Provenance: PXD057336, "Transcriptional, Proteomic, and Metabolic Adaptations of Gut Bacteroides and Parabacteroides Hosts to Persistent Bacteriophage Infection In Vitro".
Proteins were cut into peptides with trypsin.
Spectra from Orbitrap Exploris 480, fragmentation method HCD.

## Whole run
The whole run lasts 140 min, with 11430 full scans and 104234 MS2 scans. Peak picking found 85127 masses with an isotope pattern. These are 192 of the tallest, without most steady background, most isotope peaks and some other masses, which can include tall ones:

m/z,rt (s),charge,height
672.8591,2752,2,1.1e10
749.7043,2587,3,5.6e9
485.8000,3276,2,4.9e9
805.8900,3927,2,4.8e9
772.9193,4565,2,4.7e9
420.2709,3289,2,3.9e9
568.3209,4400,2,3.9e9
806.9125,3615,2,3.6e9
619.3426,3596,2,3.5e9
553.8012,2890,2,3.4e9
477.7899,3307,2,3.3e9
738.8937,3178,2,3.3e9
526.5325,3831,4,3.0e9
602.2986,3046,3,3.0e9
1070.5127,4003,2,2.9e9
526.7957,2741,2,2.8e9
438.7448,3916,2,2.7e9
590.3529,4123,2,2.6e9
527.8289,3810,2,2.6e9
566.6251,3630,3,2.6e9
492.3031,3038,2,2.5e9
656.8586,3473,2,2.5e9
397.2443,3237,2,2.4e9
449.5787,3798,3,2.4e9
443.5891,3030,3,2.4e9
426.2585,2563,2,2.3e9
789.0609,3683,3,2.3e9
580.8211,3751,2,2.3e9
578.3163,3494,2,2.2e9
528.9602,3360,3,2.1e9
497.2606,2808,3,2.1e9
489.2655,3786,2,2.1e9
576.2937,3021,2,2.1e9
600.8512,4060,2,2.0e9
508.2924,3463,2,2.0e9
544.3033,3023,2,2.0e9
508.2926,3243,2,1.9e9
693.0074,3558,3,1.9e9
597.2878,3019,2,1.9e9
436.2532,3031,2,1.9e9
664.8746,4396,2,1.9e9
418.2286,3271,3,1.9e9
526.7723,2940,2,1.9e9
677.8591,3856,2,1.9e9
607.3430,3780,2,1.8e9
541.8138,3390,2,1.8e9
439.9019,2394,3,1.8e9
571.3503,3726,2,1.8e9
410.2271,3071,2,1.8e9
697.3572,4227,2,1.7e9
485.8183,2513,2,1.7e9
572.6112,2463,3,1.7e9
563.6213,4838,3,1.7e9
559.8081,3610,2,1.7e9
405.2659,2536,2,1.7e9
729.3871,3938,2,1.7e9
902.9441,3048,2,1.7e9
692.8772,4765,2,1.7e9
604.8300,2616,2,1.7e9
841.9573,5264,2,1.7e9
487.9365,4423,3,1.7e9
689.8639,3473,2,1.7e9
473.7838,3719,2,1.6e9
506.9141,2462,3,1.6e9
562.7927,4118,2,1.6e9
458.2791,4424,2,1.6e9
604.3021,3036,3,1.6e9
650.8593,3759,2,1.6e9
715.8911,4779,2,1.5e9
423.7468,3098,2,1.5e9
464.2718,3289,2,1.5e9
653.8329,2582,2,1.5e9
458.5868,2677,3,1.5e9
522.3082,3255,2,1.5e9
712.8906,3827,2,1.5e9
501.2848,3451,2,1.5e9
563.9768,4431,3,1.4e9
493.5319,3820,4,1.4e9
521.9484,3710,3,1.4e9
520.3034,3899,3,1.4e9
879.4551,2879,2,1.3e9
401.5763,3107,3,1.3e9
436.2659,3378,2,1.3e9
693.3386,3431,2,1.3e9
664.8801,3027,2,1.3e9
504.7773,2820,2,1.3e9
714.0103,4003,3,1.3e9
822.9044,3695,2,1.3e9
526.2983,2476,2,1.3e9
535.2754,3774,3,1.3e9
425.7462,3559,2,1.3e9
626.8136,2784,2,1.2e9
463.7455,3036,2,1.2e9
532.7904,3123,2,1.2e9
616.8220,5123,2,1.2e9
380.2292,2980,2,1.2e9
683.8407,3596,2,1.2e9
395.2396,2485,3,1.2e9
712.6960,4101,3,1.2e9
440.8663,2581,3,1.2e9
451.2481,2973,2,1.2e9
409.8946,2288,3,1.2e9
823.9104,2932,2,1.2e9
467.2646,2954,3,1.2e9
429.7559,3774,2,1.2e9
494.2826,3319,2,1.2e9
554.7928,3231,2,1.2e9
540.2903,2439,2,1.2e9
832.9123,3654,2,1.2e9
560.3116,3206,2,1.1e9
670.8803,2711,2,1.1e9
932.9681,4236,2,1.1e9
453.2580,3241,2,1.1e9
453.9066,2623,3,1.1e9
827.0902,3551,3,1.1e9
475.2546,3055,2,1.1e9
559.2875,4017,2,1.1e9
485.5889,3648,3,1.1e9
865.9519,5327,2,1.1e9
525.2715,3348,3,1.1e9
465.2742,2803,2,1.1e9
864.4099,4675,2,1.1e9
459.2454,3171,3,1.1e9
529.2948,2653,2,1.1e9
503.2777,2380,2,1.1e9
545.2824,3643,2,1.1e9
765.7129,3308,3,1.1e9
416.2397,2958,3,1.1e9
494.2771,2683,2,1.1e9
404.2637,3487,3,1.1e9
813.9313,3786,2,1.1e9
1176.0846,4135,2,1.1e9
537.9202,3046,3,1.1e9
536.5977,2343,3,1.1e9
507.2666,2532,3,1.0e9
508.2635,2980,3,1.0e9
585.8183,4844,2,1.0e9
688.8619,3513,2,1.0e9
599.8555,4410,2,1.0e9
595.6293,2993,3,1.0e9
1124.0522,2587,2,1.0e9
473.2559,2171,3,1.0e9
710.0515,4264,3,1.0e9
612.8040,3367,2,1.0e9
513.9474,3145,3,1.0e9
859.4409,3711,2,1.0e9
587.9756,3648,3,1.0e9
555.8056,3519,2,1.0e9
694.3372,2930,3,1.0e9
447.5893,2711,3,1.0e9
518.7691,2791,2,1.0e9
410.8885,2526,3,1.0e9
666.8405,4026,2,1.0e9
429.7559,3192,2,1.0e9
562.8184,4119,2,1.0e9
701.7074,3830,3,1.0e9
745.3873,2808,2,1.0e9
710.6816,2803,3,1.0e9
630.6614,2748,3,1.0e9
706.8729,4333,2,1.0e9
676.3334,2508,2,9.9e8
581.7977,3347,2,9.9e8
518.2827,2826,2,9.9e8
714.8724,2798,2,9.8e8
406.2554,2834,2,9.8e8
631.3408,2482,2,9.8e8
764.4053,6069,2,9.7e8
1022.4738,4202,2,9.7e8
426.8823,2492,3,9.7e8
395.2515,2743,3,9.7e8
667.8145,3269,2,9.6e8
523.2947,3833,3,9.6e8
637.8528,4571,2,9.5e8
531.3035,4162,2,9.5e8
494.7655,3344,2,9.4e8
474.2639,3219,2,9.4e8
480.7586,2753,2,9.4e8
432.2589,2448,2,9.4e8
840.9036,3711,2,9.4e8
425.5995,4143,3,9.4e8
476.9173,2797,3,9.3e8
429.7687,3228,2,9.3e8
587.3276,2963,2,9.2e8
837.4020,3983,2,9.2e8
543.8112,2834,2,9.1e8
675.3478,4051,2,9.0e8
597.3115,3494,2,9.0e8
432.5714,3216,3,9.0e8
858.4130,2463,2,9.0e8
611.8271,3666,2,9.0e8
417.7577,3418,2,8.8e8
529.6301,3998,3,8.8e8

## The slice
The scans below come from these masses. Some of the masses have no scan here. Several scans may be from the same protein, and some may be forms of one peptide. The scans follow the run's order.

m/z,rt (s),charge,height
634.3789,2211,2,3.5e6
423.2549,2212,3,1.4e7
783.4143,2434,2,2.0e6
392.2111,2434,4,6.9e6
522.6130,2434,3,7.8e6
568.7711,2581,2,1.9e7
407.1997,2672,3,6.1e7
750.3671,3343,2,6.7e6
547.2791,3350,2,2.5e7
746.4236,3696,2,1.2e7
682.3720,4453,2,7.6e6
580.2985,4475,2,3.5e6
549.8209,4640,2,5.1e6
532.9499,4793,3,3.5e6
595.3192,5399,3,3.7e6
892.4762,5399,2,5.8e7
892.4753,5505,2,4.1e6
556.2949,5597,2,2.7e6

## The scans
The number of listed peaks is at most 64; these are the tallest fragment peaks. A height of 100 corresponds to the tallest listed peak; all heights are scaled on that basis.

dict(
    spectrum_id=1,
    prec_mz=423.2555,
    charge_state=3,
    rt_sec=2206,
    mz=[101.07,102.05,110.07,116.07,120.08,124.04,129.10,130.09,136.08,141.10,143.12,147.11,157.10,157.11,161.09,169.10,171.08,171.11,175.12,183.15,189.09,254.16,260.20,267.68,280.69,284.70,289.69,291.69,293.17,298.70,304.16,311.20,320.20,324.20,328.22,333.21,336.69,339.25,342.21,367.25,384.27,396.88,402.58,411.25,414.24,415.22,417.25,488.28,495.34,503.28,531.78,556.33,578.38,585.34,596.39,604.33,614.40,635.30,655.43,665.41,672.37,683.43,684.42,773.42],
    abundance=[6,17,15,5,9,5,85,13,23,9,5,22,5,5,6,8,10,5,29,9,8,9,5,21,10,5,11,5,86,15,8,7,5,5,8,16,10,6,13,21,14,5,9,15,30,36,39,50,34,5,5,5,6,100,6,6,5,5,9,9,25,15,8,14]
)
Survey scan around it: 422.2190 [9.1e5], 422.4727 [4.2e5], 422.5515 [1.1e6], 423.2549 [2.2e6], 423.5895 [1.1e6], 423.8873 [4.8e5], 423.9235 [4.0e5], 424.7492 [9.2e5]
Annotation: y1 +R (175.12), y2 +E (304.16), y3 +L (417.25), y4 +A (488.28), y5 +P (585.34), y5++ (293.17), y6 +S (672.37), y6++ (336.69), y7 +T (773.42), y10++ +PLK (556.33), b2 +RP (254.16), b3 +L (367.25), b4 +K (495.34), b5 +T (596.39), b5++ (298.70), b6++ +S (342.21), y1-H2O (157.11), b5-H2O (578.38), b5-H2O++ (289.69), b6-H2O (665.41), b6-H2O++ (333.21), a3 (339.25), internal PA-CO (141.10), internal TS-CO (161.09), internal PA (169.10), internal TS-H2O (171.08), internal TS (189.09), immonium E (102.05)
Plausible peptides:
#1 RPLKTSPALER: very strong

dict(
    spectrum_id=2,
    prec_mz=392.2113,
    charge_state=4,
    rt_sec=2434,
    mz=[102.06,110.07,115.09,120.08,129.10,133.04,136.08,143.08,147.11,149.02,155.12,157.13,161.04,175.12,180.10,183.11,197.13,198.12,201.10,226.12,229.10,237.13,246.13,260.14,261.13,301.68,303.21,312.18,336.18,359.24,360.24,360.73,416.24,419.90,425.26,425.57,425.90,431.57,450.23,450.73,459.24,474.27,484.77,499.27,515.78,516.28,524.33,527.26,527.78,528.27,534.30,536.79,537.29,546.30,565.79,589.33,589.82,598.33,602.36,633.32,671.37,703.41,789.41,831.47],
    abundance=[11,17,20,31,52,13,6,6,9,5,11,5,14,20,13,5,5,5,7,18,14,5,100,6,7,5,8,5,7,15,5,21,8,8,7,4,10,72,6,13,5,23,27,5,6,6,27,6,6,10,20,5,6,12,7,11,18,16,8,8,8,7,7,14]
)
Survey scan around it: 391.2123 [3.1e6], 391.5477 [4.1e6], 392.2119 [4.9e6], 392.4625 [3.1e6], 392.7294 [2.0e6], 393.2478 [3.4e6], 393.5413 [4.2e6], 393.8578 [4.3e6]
Annotation: y1 +R (175.12), y3 +AI (359.24), y4 +D (474.27), y5 +K (602.36), y5++ (301.68), y6 +T (703.41), y8 +GA (831.47), y8++ (416.24), y9++ +H (484.77), y10++ +V (534.30), y11++ +Q (598.33), y12+++ +P (431.57), y11-H2O++ (589.33), y11-NH3++ (589.82), a1 (133.04), a2 (246.13), internal PQ-CO (198.12), internal PQ (226.12), internal VH (237.13), immonium H (110.07)
Plausible peptides:
#1 C(cam)IPQVHGATKDAIR: very strong

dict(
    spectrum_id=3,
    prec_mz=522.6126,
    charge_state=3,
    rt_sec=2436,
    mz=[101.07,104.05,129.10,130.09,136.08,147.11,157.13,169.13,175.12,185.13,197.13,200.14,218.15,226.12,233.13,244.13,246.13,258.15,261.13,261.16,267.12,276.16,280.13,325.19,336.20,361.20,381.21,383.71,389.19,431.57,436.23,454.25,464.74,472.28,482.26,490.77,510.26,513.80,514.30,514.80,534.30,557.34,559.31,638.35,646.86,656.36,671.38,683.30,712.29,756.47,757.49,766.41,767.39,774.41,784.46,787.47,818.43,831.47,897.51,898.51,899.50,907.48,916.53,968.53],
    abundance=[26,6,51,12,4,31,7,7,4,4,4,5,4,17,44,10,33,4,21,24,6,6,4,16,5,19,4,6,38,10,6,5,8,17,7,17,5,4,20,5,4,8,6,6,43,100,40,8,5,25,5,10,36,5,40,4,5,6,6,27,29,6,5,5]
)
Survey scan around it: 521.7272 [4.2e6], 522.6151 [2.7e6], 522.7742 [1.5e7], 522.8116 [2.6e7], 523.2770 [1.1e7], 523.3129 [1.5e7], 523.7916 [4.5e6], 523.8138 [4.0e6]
Same neutral mass as scan 2, in a different charge state and at about the same time. Shared peaks include that scan's y1, y8, y10++ and y12+++.
Annotation: y1 +R (175.12), y8 (831.47), y9 +H (968.53), y10++ +V (534.30), y12++ +PQ (646.86), y12+++ (431.57), y12-NH3++ (638.35), a2 (246.13), immonium Q (101.07)
Plausible peptides:
#1 C(cam)IPQVHGATKDAIR: strong
Probable second peptide in the scan: M(ox)LQPSPVEK (2+, m/z 522.77): y1 (147.11), b2 (261.13), y2 (276.16), b3 (389.19), y4 (472.28), y5 (559.31), y6 (656.36), y8 (897.51)

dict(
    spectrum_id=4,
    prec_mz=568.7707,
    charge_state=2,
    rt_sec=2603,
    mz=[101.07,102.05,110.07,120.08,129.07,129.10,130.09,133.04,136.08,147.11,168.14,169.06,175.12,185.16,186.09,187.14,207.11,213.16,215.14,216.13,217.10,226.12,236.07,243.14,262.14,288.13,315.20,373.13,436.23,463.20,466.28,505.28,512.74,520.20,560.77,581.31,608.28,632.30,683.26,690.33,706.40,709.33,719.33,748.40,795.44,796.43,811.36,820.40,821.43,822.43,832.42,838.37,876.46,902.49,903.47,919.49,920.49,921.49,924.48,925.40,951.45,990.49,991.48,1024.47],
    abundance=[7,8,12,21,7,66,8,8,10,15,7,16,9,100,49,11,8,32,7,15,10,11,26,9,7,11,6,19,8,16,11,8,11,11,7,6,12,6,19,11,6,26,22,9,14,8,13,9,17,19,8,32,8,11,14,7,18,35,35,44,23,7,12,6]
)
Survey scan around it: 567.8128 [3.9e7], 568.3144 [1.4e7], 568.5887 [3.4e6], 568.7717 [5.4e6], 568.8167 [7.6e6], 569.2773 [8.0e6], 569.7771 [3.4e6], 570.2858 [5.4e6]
Annotation: y1 +R (175.12), y3 +NF (436.23), y5 +GD (608.28), y6 +T (709.33), y7 +E (838.37), y8 +I (951.45), b2 +GQ (186.09), b2-NH3 (169.06), immonium Q (101.07), immonium E (102.05), immonium F (120.08)
Plausible peptides:
#1 GQIETGDNFR: very strong
Probable second peptide in the scan: VIETIDYRK (2+, m/z 568.82): y1 (147.11), b2 (213.16), y3 (466.28), y4 (581.31), y6 (795.44), y7 (924.48)

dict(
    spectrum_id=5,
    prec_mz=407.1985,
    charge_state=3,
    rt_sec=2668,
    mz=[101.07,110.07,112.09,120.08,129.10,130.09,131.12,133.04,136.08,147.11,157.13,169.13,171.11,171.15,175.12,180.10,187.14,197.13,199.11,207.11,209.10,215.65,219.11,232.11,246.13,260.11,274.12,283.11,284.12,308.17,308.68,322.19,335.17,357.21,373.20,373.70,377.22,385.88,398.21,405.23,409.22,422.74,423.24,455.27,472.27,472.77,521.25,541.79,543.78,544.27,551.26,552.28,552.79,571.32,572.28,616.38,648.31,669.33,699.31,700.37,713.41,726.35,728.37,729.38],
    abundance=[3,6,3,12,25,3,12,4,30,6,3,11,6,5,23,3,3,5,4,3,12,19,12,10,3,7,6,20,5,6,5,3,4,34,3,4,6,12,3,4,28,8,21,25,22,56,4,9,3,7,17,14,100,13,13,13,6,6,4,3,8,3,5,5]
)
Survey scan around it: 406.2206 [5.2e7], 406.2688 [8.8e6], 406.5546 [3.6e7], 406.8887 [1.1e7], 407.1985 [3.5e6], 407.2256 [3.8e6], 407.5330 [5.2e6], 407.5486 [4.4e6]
Annotation: y1 +R (175.12), y2 +F (322.19), y3 +S (409.22), y4 +Y (572.28), y5 +P (669.33), y5++ (335.17), b2 +AH (209.10), b3 +V (308.17), b5 +QD (551.26), b6 +P (648.31), immonium Q (101.07), immonium H (110.07), immonium R-NH3 (112.09), immonium F (120.08), immonium Y (136.08)
Plausible peptides:
#1 AHVQDPYSFR: very strong

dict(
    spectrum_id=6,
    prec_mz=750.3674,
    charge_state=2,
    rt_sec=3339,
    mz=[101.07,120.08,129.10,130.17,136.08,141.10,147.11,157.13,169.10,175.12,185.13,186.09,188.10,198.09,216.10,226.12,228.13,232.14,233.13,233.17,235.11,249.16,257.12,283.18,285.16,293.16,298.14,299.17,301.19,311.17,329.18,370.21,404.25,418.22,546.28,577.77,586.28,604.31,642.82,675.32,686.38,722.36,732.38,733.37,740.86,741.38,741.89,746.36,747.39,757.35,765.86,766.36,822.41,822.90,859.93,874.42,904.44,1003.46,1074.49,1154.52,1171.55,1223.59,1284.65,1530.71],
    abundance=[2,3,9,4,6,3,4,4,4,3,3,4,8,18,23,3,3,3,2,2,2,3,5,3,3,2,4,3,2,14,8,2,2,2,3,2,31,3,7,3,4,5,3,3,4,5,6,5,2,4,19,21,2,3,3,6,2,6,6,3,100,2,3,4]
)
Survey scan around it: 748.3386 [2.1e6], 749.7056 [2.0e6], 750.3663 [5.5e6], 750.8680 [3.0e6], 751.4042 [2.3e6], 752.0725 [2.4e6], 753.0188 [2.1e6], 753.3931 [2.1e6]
Annotation: y1 +R (175.12), y2 +G (232.14), y3 +W (418.22), y4 +Q (546.28), y5 +E (675.32), y6 +A (746.36), y7 +Q (874.42), y8 +E (1003.46), y9 +A (1074.49), y10 +P (1171.55), y10++ (586.28), y11 +I (1284.65), y11++ (642.82), b2 +NT (216.10), b3 +I (329.18), y10-NH3 (1154.52), y10-NH3++ (577.77), b2-H2O (198.09), b3-H2O (311.17), a2 (188.10), a3 (301.19), internal PA-CO (141.10), internal PA (169.10), internal PAE (298.14), immonium Q (101.07)
Plausible peptides:
#1 NTIPAEQAEQWGR: very strong

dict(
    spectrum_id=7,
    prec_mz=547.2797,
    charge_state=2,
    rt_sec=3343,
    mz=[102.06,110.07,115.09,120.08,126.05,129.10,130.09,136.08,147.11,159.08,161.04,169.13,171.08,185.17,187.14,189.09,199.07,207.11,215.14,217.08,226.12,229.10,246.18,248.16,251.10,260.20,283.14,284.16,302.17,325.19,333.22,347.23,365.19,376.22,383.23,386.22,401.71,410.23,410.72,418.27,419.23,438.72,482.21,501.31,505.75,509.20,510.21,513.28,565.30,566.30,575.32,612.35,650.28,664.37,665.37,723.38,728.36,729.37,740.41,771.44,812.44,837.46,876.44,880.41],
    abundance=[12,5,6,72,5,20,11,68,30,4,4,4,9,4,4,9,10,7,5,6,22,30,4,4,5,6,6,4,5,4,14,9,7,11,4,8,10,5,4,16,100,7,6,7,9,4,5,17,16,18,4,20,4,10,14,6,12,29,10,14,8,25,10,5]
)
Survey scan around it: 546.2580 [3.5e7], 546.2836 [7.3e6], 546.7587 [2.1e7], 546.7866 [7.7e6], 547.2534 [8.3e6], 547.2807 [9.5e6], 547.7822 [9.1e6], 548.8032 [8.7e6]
Annotation: y1 +K (147.11), y2 +T (248.16), y4 +GA (376.22), y5 +H (513.28), y6 +V (612.35), y7 +Q (740.41), y8 +P (837.46), y8++ (419.23), b4 (482.21), y1-H2O (129.10), y1-NH3 (130.09), y3-NH3 (302.17), y7-NH3 (723.38), y8-H2O++ (410.23), a2 (229.10), internal PQV (325.19), immonium H (110.07)
Plausible peptides:
#1 C(pyrocam)IPQVHGATK: moderate

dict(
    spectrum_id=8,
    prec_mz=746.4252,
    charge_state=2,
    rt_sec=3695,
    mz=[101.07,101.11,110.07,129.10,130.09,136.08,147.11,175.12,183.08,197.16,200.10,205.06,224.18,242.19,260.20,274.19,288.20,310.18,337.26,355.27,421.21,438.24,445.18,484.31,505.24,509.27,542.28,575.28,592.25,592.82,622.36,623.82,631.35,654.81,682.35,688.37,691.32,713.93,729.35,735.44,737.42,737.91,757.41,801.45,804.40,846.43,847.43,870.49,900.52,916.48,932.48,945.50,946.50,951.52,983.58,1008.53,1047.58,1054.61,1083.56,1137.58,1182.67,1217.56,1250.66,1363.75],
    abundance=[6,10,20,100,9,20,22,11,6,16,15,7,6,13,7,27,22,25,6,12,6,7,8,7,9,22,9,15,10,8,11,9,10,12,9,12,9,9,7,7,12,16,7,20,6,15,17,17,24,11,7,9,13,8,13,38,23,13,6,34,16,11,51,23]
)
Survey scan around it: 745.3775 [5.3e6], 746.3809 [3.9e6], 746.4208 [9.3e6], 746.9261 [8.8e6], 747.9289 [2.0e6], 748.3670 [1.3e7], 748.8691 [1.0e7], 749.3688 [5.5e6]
Annotation: y1 +K (147.11), y2 +Y (310.18), y3 +Q (438.24), y4 +A (509.27), y5 +I (622.36), y6 +I (735.44), y8 +SE (951.52), y9 +G (1008.53), y10 +E (1137.58), y11 +L (1250.66), y12 +L (1363.75), b2 +KL (242.19), b3 +L (355.27), b4 +E (484.31), b7 +GSE (757.41), b8 +I (870.49), b9 +I (983.58), b10 +A (1054.61), b11 +Q (1182.67), y1-H2O (129.10), y1-NH3 (130.09), y3-NH3 (421.21), b2-H2O (224.18), b3-H2O (337.26), a1 (101.11), p-H2O++ (737.42), p-NH3++ (737.91), internal AQ (200.10), immonium Q (101.07), immonium Y (136.08)
Plausible peptides:
#1 KLLEGSEIIAQYK: very strong

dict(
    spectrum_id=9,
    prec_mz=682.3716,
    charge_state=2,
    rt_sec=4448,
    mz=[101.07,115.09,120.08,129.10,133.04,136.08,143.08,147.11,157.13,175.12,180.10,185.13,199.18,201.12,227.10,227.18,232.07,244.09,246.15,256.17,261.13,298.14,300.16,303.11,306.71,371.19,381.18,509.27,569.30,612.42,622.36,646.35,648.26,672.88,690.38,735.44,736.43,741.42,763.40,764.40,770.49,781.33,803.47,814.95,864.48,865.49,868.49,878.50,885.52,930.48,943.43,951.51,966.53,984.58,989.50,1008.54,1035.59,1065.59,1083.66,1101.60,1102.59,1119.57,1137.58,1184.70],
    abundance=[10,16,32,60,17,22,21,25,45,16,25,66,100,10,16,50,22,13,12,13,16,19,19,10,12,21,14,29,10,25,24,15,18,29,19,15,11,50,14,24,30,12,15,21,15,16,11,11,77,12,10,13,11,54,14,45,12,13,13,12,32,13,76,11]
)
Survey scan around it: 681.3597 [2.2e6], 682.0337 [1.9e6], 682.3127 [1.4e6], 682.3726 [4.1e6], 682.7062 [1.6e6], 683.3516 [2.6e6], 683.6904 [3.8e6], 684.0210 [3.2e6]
Compared with scan 8, this peptide measures about 128.11 Da lighter. Shared peaks include scan 8's y1, y4, y5, y6, y8, y9 and y10.
Annotation: y1 +K (147.11), y4 +AQY (509.27), y5 +I (622.36), y6 +I (735.44), y7 +E (864.48), y8 +S (951.51), y9 +G (1008.54), y10 +E (1137.58), b2 +LL (227.18), y1-H2O (129.10), y10-H2O (1119.57), a2 (199.18), internal LEG (300.16), immonium Q (101.07), immonium Y (136.08), y7 13C (865.49)
Plausible peptides:
#1 LLEGSEIIAQYK: strong

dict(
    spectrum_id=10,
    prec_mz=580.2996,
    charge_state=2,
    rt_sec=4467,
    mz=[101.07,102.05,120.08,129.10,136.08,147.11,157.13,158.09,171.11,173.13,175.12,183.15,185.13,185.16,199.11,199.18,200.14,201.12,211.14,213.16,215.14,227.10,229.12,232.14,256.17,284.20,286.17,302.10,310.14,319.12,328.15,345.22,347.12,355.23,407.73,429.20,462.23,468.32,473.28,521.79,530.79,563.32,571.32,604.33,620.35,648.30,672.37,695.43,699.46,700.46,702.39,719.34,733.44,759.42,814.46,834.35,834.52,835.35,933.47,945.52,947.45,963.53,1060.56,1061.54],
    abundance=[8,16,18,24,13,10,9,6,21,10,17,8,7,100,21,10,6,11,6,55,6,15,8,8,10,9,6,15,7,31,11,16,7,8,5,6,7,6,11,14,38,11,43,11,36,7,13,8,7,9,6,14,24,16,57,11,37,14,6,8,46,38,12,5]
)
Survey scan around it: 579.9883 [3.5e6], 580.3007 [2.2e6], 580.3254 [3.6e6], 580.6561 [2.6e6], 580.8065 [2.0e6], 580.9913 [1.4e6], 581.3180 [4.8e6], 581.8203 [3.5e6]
Annotation: y1 +K (147.11), y3 +WE (462.23), y5 +AD (648.30), y6 +A (719.34), y8 +LD (947.45), b2 +VL (213.16), y1-H2O (129.10), a2 (185.16), immonium E (102.05)
Plausible peptides:
#1 VLLDAADWEK: strong
Probable second peptide in the scan: IVAALLENNQTPEGIR (3+, m/z 579.99): y1 (175.12), b3 (284.20), y3 (345.22), b4 (355.23), b5 (468.32), y5 (571.32)

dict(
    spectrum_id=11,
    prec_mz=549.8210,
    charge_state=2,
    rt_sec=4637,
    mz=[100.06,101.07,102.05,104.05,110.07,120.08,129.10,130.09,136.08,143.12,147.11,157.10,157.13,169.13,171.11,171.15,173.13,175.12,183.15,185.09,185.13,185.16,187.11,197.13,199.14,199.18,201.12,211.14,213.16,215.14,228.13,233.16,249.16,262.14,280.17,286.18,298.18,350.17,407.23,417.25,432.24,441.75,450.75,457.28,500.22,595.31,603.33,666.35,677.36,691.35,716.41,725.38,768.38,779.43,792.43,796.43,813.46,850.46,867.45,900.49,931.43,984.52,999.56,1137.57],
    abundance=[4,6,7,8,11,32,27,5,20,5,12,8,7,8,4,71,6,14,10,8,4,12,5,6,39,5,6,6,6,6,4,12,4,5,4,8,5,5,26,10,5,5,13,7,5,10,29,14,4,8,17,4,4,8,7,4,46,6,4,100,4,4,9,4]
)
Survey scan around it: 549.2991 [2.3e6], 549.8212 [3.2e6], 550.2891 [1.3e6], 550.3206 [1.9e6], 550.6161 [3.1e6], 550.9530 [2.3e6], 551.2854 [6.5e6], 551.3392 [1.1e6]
Annotation: y1 +R (175.12), y3 +LE (417.25), y4 +W (603.33), y5 +L (716.41), y6 +P (813.46), y6++ (407.23), y7 +S (900.49), y7++ (450.75), y8 +V (999.56), b2 +VV (199.14), b3 +S (286.18), y7-H2O++ (441.75), a2 (171.15), internal SP-CO (157.10), internal PL-CO (183.15), internal SP (185.09), internal VS (187.11), internal PL (211.14), internal SPL-H2O (280.17), internal SPL (298.18), immonium E (102.05)
Plausible peptides:
#1 VVSPLWLER: very strong
Probable second peptide in the scan: IVNEPTAAALAYGLDK (3+, m/z 549.30): y1 (147.11), b2 (213.16), y2 (262.14), y4 (432.24), y5 (595.31), y6 (666.35), b7 (725.38), y7 (779.43), y8 (850.46)

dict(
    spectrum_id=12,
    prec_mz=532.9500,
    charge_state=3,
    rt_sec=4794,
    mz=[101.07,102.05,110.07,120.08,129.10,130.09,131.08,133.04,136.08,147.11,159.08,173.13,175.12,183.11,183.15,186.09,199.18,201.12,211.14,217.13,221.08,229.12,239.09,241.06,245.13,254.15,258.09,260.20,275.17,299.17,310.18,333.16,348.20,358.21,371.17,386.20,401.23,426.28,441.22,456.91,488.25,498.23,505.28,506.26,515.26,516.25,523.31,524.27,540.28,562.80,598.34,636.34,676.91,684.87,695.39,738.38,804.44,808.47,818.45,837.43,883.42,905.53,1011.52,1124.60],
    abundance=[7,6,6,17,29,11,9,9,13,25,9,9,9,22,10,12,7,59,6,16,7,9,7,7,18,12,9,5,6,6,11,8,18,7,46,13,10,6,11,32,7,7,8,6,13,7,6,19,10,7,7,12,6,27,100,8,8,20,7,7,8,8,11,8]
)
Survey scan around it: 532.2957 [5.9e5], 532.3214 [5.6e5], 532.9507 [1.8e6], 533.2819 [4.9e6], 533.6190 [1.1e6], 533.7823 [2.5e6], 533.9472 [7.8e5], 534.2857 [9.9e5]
Annotation: y1 +K (147.11), y2 +Y (310.18), y3 +M (441.22), y4 +V (540.28), y7 +DDI (883.42), y8 +K (1011.52), y8++ (506.26), y9 +I (1124.60), y9++ (562.80), y10++ +F (636.34), y11++ +P (684.87), y11+++ (456.91), b2 +EV (229.12), y1-H2O (129.10), y1-NH3 (130.09), a1 (102.05), a2 (201.12), internal PFI (358.21), immonium F (120.08), immonium Y (136.08)
Plausible peptides:
#1 EVPFIKDDIVMYK: very strong
Probable second peptide in the scan: C(cam)PLPFLYR (2+, m/z 533.28): y1 (175.12), b2 (258.09), b3 (371.17), y4 (598.34), y5 (695.39), y6 (808.47), y7 (905.53)

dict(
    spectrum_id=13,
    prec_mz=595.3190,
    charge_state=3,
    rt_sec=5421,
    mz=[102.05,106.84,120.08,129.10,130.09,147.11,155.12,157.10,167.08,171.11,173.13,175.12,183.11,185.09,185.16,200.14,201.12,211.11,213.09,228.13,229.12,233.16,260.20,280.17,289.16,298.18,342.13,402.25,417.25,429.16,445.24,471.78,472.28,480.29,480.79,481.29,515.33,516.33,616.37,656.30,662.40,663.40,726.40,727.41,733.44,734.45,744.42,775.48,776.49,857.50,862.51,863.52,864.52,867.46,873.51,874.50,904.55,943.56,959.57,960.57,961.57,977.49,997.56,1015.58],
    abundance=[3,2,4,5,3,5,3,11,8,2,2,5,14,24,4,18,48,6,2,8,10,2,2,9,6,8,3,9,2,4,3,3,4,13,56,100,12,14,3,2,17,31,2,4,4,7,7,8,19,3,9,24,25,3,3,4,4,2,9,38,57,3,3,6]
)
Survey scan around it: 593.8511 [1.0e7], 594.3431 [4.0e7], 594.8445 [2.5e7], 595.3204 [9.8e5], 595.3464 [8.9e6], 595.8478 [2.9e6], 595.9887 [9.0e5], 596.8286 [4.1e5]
Annotation: y1 +K (147.11), y2 +I (260.20), y5 +ENL (616.37), y6 +Q (744.42), y7 +L (857.50), y9 +GT (1015.58), b2 +NI (228.13), b6 (656.30), y1-H2O (129.10), y1-NH3 (130.09), y9-H2O (997.56), y13-H2O++ (726.40), b2-NH3 (211.11), a2 (200.14), immonium E (102.05)
Plausible peptides:
#1 NISPDELGTLQENLIK: strong
Probable second peptide in the scan: EVPSLFLINR (2+, m/z 594.34): y1 (175.12), b2 (229.12), y2 (289.16), y3 (402.25), y4 (515.33), y5 (662.40), y6 (775.48), y7 (862.51), y8 (959.57)

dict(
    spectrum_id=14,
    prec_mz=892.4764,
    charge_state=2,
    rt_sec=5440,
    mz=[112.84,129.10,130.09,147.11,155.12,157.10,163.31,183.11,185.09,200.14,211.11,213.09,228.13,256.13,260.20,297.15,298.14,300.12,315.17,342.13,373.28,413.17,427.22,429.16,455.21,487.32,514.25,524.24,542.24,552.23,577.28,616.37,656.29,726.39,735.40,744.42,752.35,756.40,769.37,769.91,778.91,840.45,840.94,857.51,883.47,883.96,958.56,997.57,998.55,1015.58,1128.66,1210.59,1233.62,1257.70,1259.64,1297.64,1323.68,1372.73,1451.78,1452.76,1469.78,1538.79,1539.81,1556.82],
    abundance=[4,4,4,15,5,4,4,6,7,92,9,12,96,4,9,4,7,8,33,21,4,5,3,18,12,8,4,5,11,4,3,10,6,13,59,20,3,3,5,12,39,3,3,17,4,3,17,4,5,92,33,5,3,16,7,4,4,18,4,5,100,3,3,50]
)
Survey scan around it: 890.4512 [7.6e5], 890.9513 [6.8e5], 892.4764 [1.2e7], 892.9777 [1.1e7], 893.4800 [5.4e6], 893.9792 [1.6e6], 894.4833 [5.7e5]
The same neutral mass as scan 13, at another charge and at about the same time. Recurring here: that scan's b2, b6, y1, y2, y5, y6, y7 and y9.
Annotation: y1 +K (147.11), y2 +I (260.20), y3 +L (373.28), y4 +N (487.32), y5 +E (616.37), y6 +Q (744.42), y7 +L (857.51), y8 +T (958.56), y9 +G (1015.58), y10 +L (1128.66), y11 +E (1257.70), y12 +D (1372.73), y13 +P (1469.78), y13++ (735.40), y14 +S (1556.82), y14++ (778.91), b2 +NI (228.13), b3 +S (315.17), b6 +PDE (656.29), b7 +L (769.37), b12 (1297.64), y1-H2O (129.10), y1-NH3 (130.09), y9-H2O (997.57), y9-NH3 (998.55), y13-H2O (1451.78), y13-NH3 (1452.76), y13-H2O++ (726.39), y14-H2O++ (769.91), b2-NH3 (211.11), b3-H2O (297.15), b3-NH3 (298.14), b7-NH3 (752.35), a2 (200.14), p-H2O++ (883.47), p-NH3++ (883.96), internal SP-CO (157.10), internal SP (185.09), internal PD (213.09), internal SPD (300.12), internal PDE (342.13), internal SPDE (429.16), internal PDEL (455.21)
Plausible peptides:
#1 NISPDELGTLQENLIK: very strong

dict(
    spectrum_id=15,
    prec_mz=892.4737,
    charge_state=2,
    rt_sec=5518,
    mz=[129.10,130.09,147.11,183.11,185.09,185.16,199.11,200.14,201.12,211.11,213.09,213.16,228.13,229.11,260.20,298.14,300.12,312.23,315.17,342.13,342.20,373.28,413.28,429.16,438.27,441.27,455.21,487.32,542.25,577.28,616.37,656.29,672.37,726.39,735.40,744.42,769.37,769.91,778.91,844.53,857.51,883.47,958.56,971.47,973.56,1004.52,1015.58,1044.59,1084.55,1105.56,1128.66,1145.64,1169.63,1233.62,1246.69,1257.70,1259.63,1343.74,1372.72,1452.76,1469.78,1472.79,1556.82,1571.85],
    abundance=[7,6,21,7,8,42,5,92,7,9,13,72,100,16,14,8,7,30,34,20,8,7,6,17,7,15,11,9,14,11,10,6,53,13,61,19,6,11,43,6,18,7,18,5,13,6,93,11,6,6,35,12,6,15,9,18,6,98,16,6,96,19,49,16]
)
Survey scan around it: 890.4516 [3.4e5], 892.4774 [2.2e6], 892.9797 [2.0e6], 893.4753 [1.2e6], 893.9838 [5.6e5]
Same neutral mass as scan 13, in a different charge state, but 2 min later. The peaks in common include that scan's b2, b6, y1, y2, y5, y6, y7 and y9.
Annotation: y1 +K (147.11), y2 +I (260.20), y3 +L (373.28), y4 +N (487.32), y5 +E (616.37), y6 +Q (744.42), y7 +L (857.51), y8 +T (958.56), y9 +G (1015.58), y10 +L (1128.66), y11 +E (1257.70), y12 +D (1372.72), y13 +P (1469.78), y13++ (735.40), y14 +S (1556.82), y14++ (778.91), b2 +NI (228.13), b3 +S (315.17), b6 +PDE (656.29), b7 +L (769.37), y1-H2O (129.10), y1-NH3 (130.09), y13-NH3 (1452.76), y13-H2O++ (726.39), y14-H2O++ (769.91), b2-NH3 (211.11), b3-NH3 (298.14), a2 (200.14), p-H2O++ (883.47), internal IS-H2O (183.11), internal SP (185.09), internal IS (201.12), internal PD (213.09), internal SPD (300.12), internal PDE (342.13), internal SPDE (429.16), internal PDEL (455.21)
Plausible peptides:
#1 NISPDELGTLQENLIK: very strong
Probable second peptide in the scan: VIVEPTTAEETLQILK (2+, m/z 892.51): b2 (213.16), b3 (312.23), b4 (441.27), y8 (973.56), y9 (1044.59), y10 (1145.64), y11 (1246.69), y12 (1343.74), y13 (1472.79), y14 (1571.85)

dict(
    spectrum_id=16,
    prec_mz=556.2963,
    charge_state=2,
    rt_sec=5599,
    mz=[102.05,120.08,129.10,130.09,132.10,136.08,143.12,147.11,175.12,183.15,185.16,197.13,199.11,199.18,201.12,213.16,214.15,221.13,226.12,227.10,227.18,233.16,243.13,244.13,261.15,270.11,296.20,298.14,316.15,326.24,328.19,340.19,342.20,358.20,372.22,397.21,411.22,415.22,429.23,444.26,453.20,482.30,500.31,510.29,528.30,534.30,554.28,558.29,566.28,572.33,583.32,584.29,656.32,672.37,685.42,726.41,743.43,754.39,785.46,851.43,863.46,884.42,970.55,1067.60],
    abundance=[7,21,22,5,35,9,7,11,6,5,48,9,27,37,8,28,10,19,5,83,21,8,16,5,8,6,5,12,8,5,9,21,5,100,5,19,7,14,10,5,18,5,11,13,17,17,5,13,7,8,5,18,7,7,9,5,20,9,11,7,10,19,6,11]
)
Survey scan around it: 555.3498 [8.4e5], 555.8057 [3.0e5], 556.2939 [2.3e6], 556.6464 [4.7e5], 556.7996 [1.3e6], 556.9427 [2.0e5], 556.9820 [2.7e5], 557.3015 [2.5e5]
Annotation: y1 +I (132.10), y3 +PE (358.20), y5 +PE (584.29), b2 +LV (213.16), b3 +D (328.19), b4 +S (415.22), b5 +L (528.30), b7 +PE (754.39), y2-H2O (243.13), y3-H2O (340.19), y5-H2O (566.28), b4-H2O (397.21), b5-H2O (510.29), a2 (185.16), a5 (500.31), a7 (726.41), internal DSL-H2O (298.14), internal DSL (316.15), internal PEPE (453.20), immonium E (102.05)
Plausible peptides:
#1 LVDSLPEPEI: very strong
Probable second peptide in the scan: QIAVSTPGDILFHIR (3+, m/z 556.31): y1 (175.12), y4 (572.33), y5 (685.42), y8 (970.55), y9 (1067.60)

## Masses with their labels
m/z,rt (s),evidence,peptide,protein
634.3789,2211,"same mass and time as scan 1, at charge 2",RPLKTSPALER,hutH
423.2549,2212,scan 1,RPLKTSPALER,hutH
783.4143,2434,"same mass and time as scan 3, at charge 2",C(cam)IPQVHGATKDAIR,hutH
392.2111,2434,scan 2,C(cam)IPQVHGATKDAIR,hutH
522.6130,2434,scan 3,C(cam)IPQVHGATKDAIR,hutH
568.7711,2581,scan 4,GQIETGDNFR,hutH
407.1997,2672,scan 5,AHVQDPYSFR,hutH
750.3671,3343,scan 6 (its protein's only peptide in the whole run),NTIPAEQAEQWGR,ccsB (rests on one peptide)
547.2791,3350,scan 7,C(pyrocam)IPQVHGATK (uncertain),"hutH, if the peptide is right"
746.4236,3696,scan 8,KLLEGSEIIAQYK,hutH
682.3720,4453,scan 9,LLEGSEIIAQYK,hutH
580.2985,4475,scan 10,VLLDAADWEK,DUF4962 domain-containing protein (A0AAQ0RR16)
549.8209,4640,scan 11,VVSPLWLER,DUF4962 domain-containing protein (A0AAQ0RR16)
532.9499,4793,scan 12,EVPFIKDDIVMYK,hutH
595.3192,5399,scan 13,NISPDELGTLQENLIK,hutH
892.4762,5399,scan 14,NISPDELGTLQENLIK,hutH
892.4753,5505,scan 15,NISPDELGTLQENLIK,hutH
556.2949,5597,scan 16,LVDSLPEPEI,DUF4962 domain-containing protein (A0AAQ0RR16)

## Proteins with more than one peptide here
- Scans 1, 2, 3, 4, 5, 8, 9, 12, 13, 14 and 15: 8 peptides of Histidine ammonia-lyase (hutH, A0A415AEK8, Bacteroides intestinalis). These scans cover residues 69-84, 251-297, 452-462 and 470-482 of its 498 residues. Scan 7 may belong here too.
- Scans 10, 11 and 16: 3 peptides of DUF4962 domain-containing protein (DWX27_15480, A0AAQ0RR16, Bacteroides intestinalis). These scans cover residues 168-177, 640-648 and 859-868 of its 868 residues.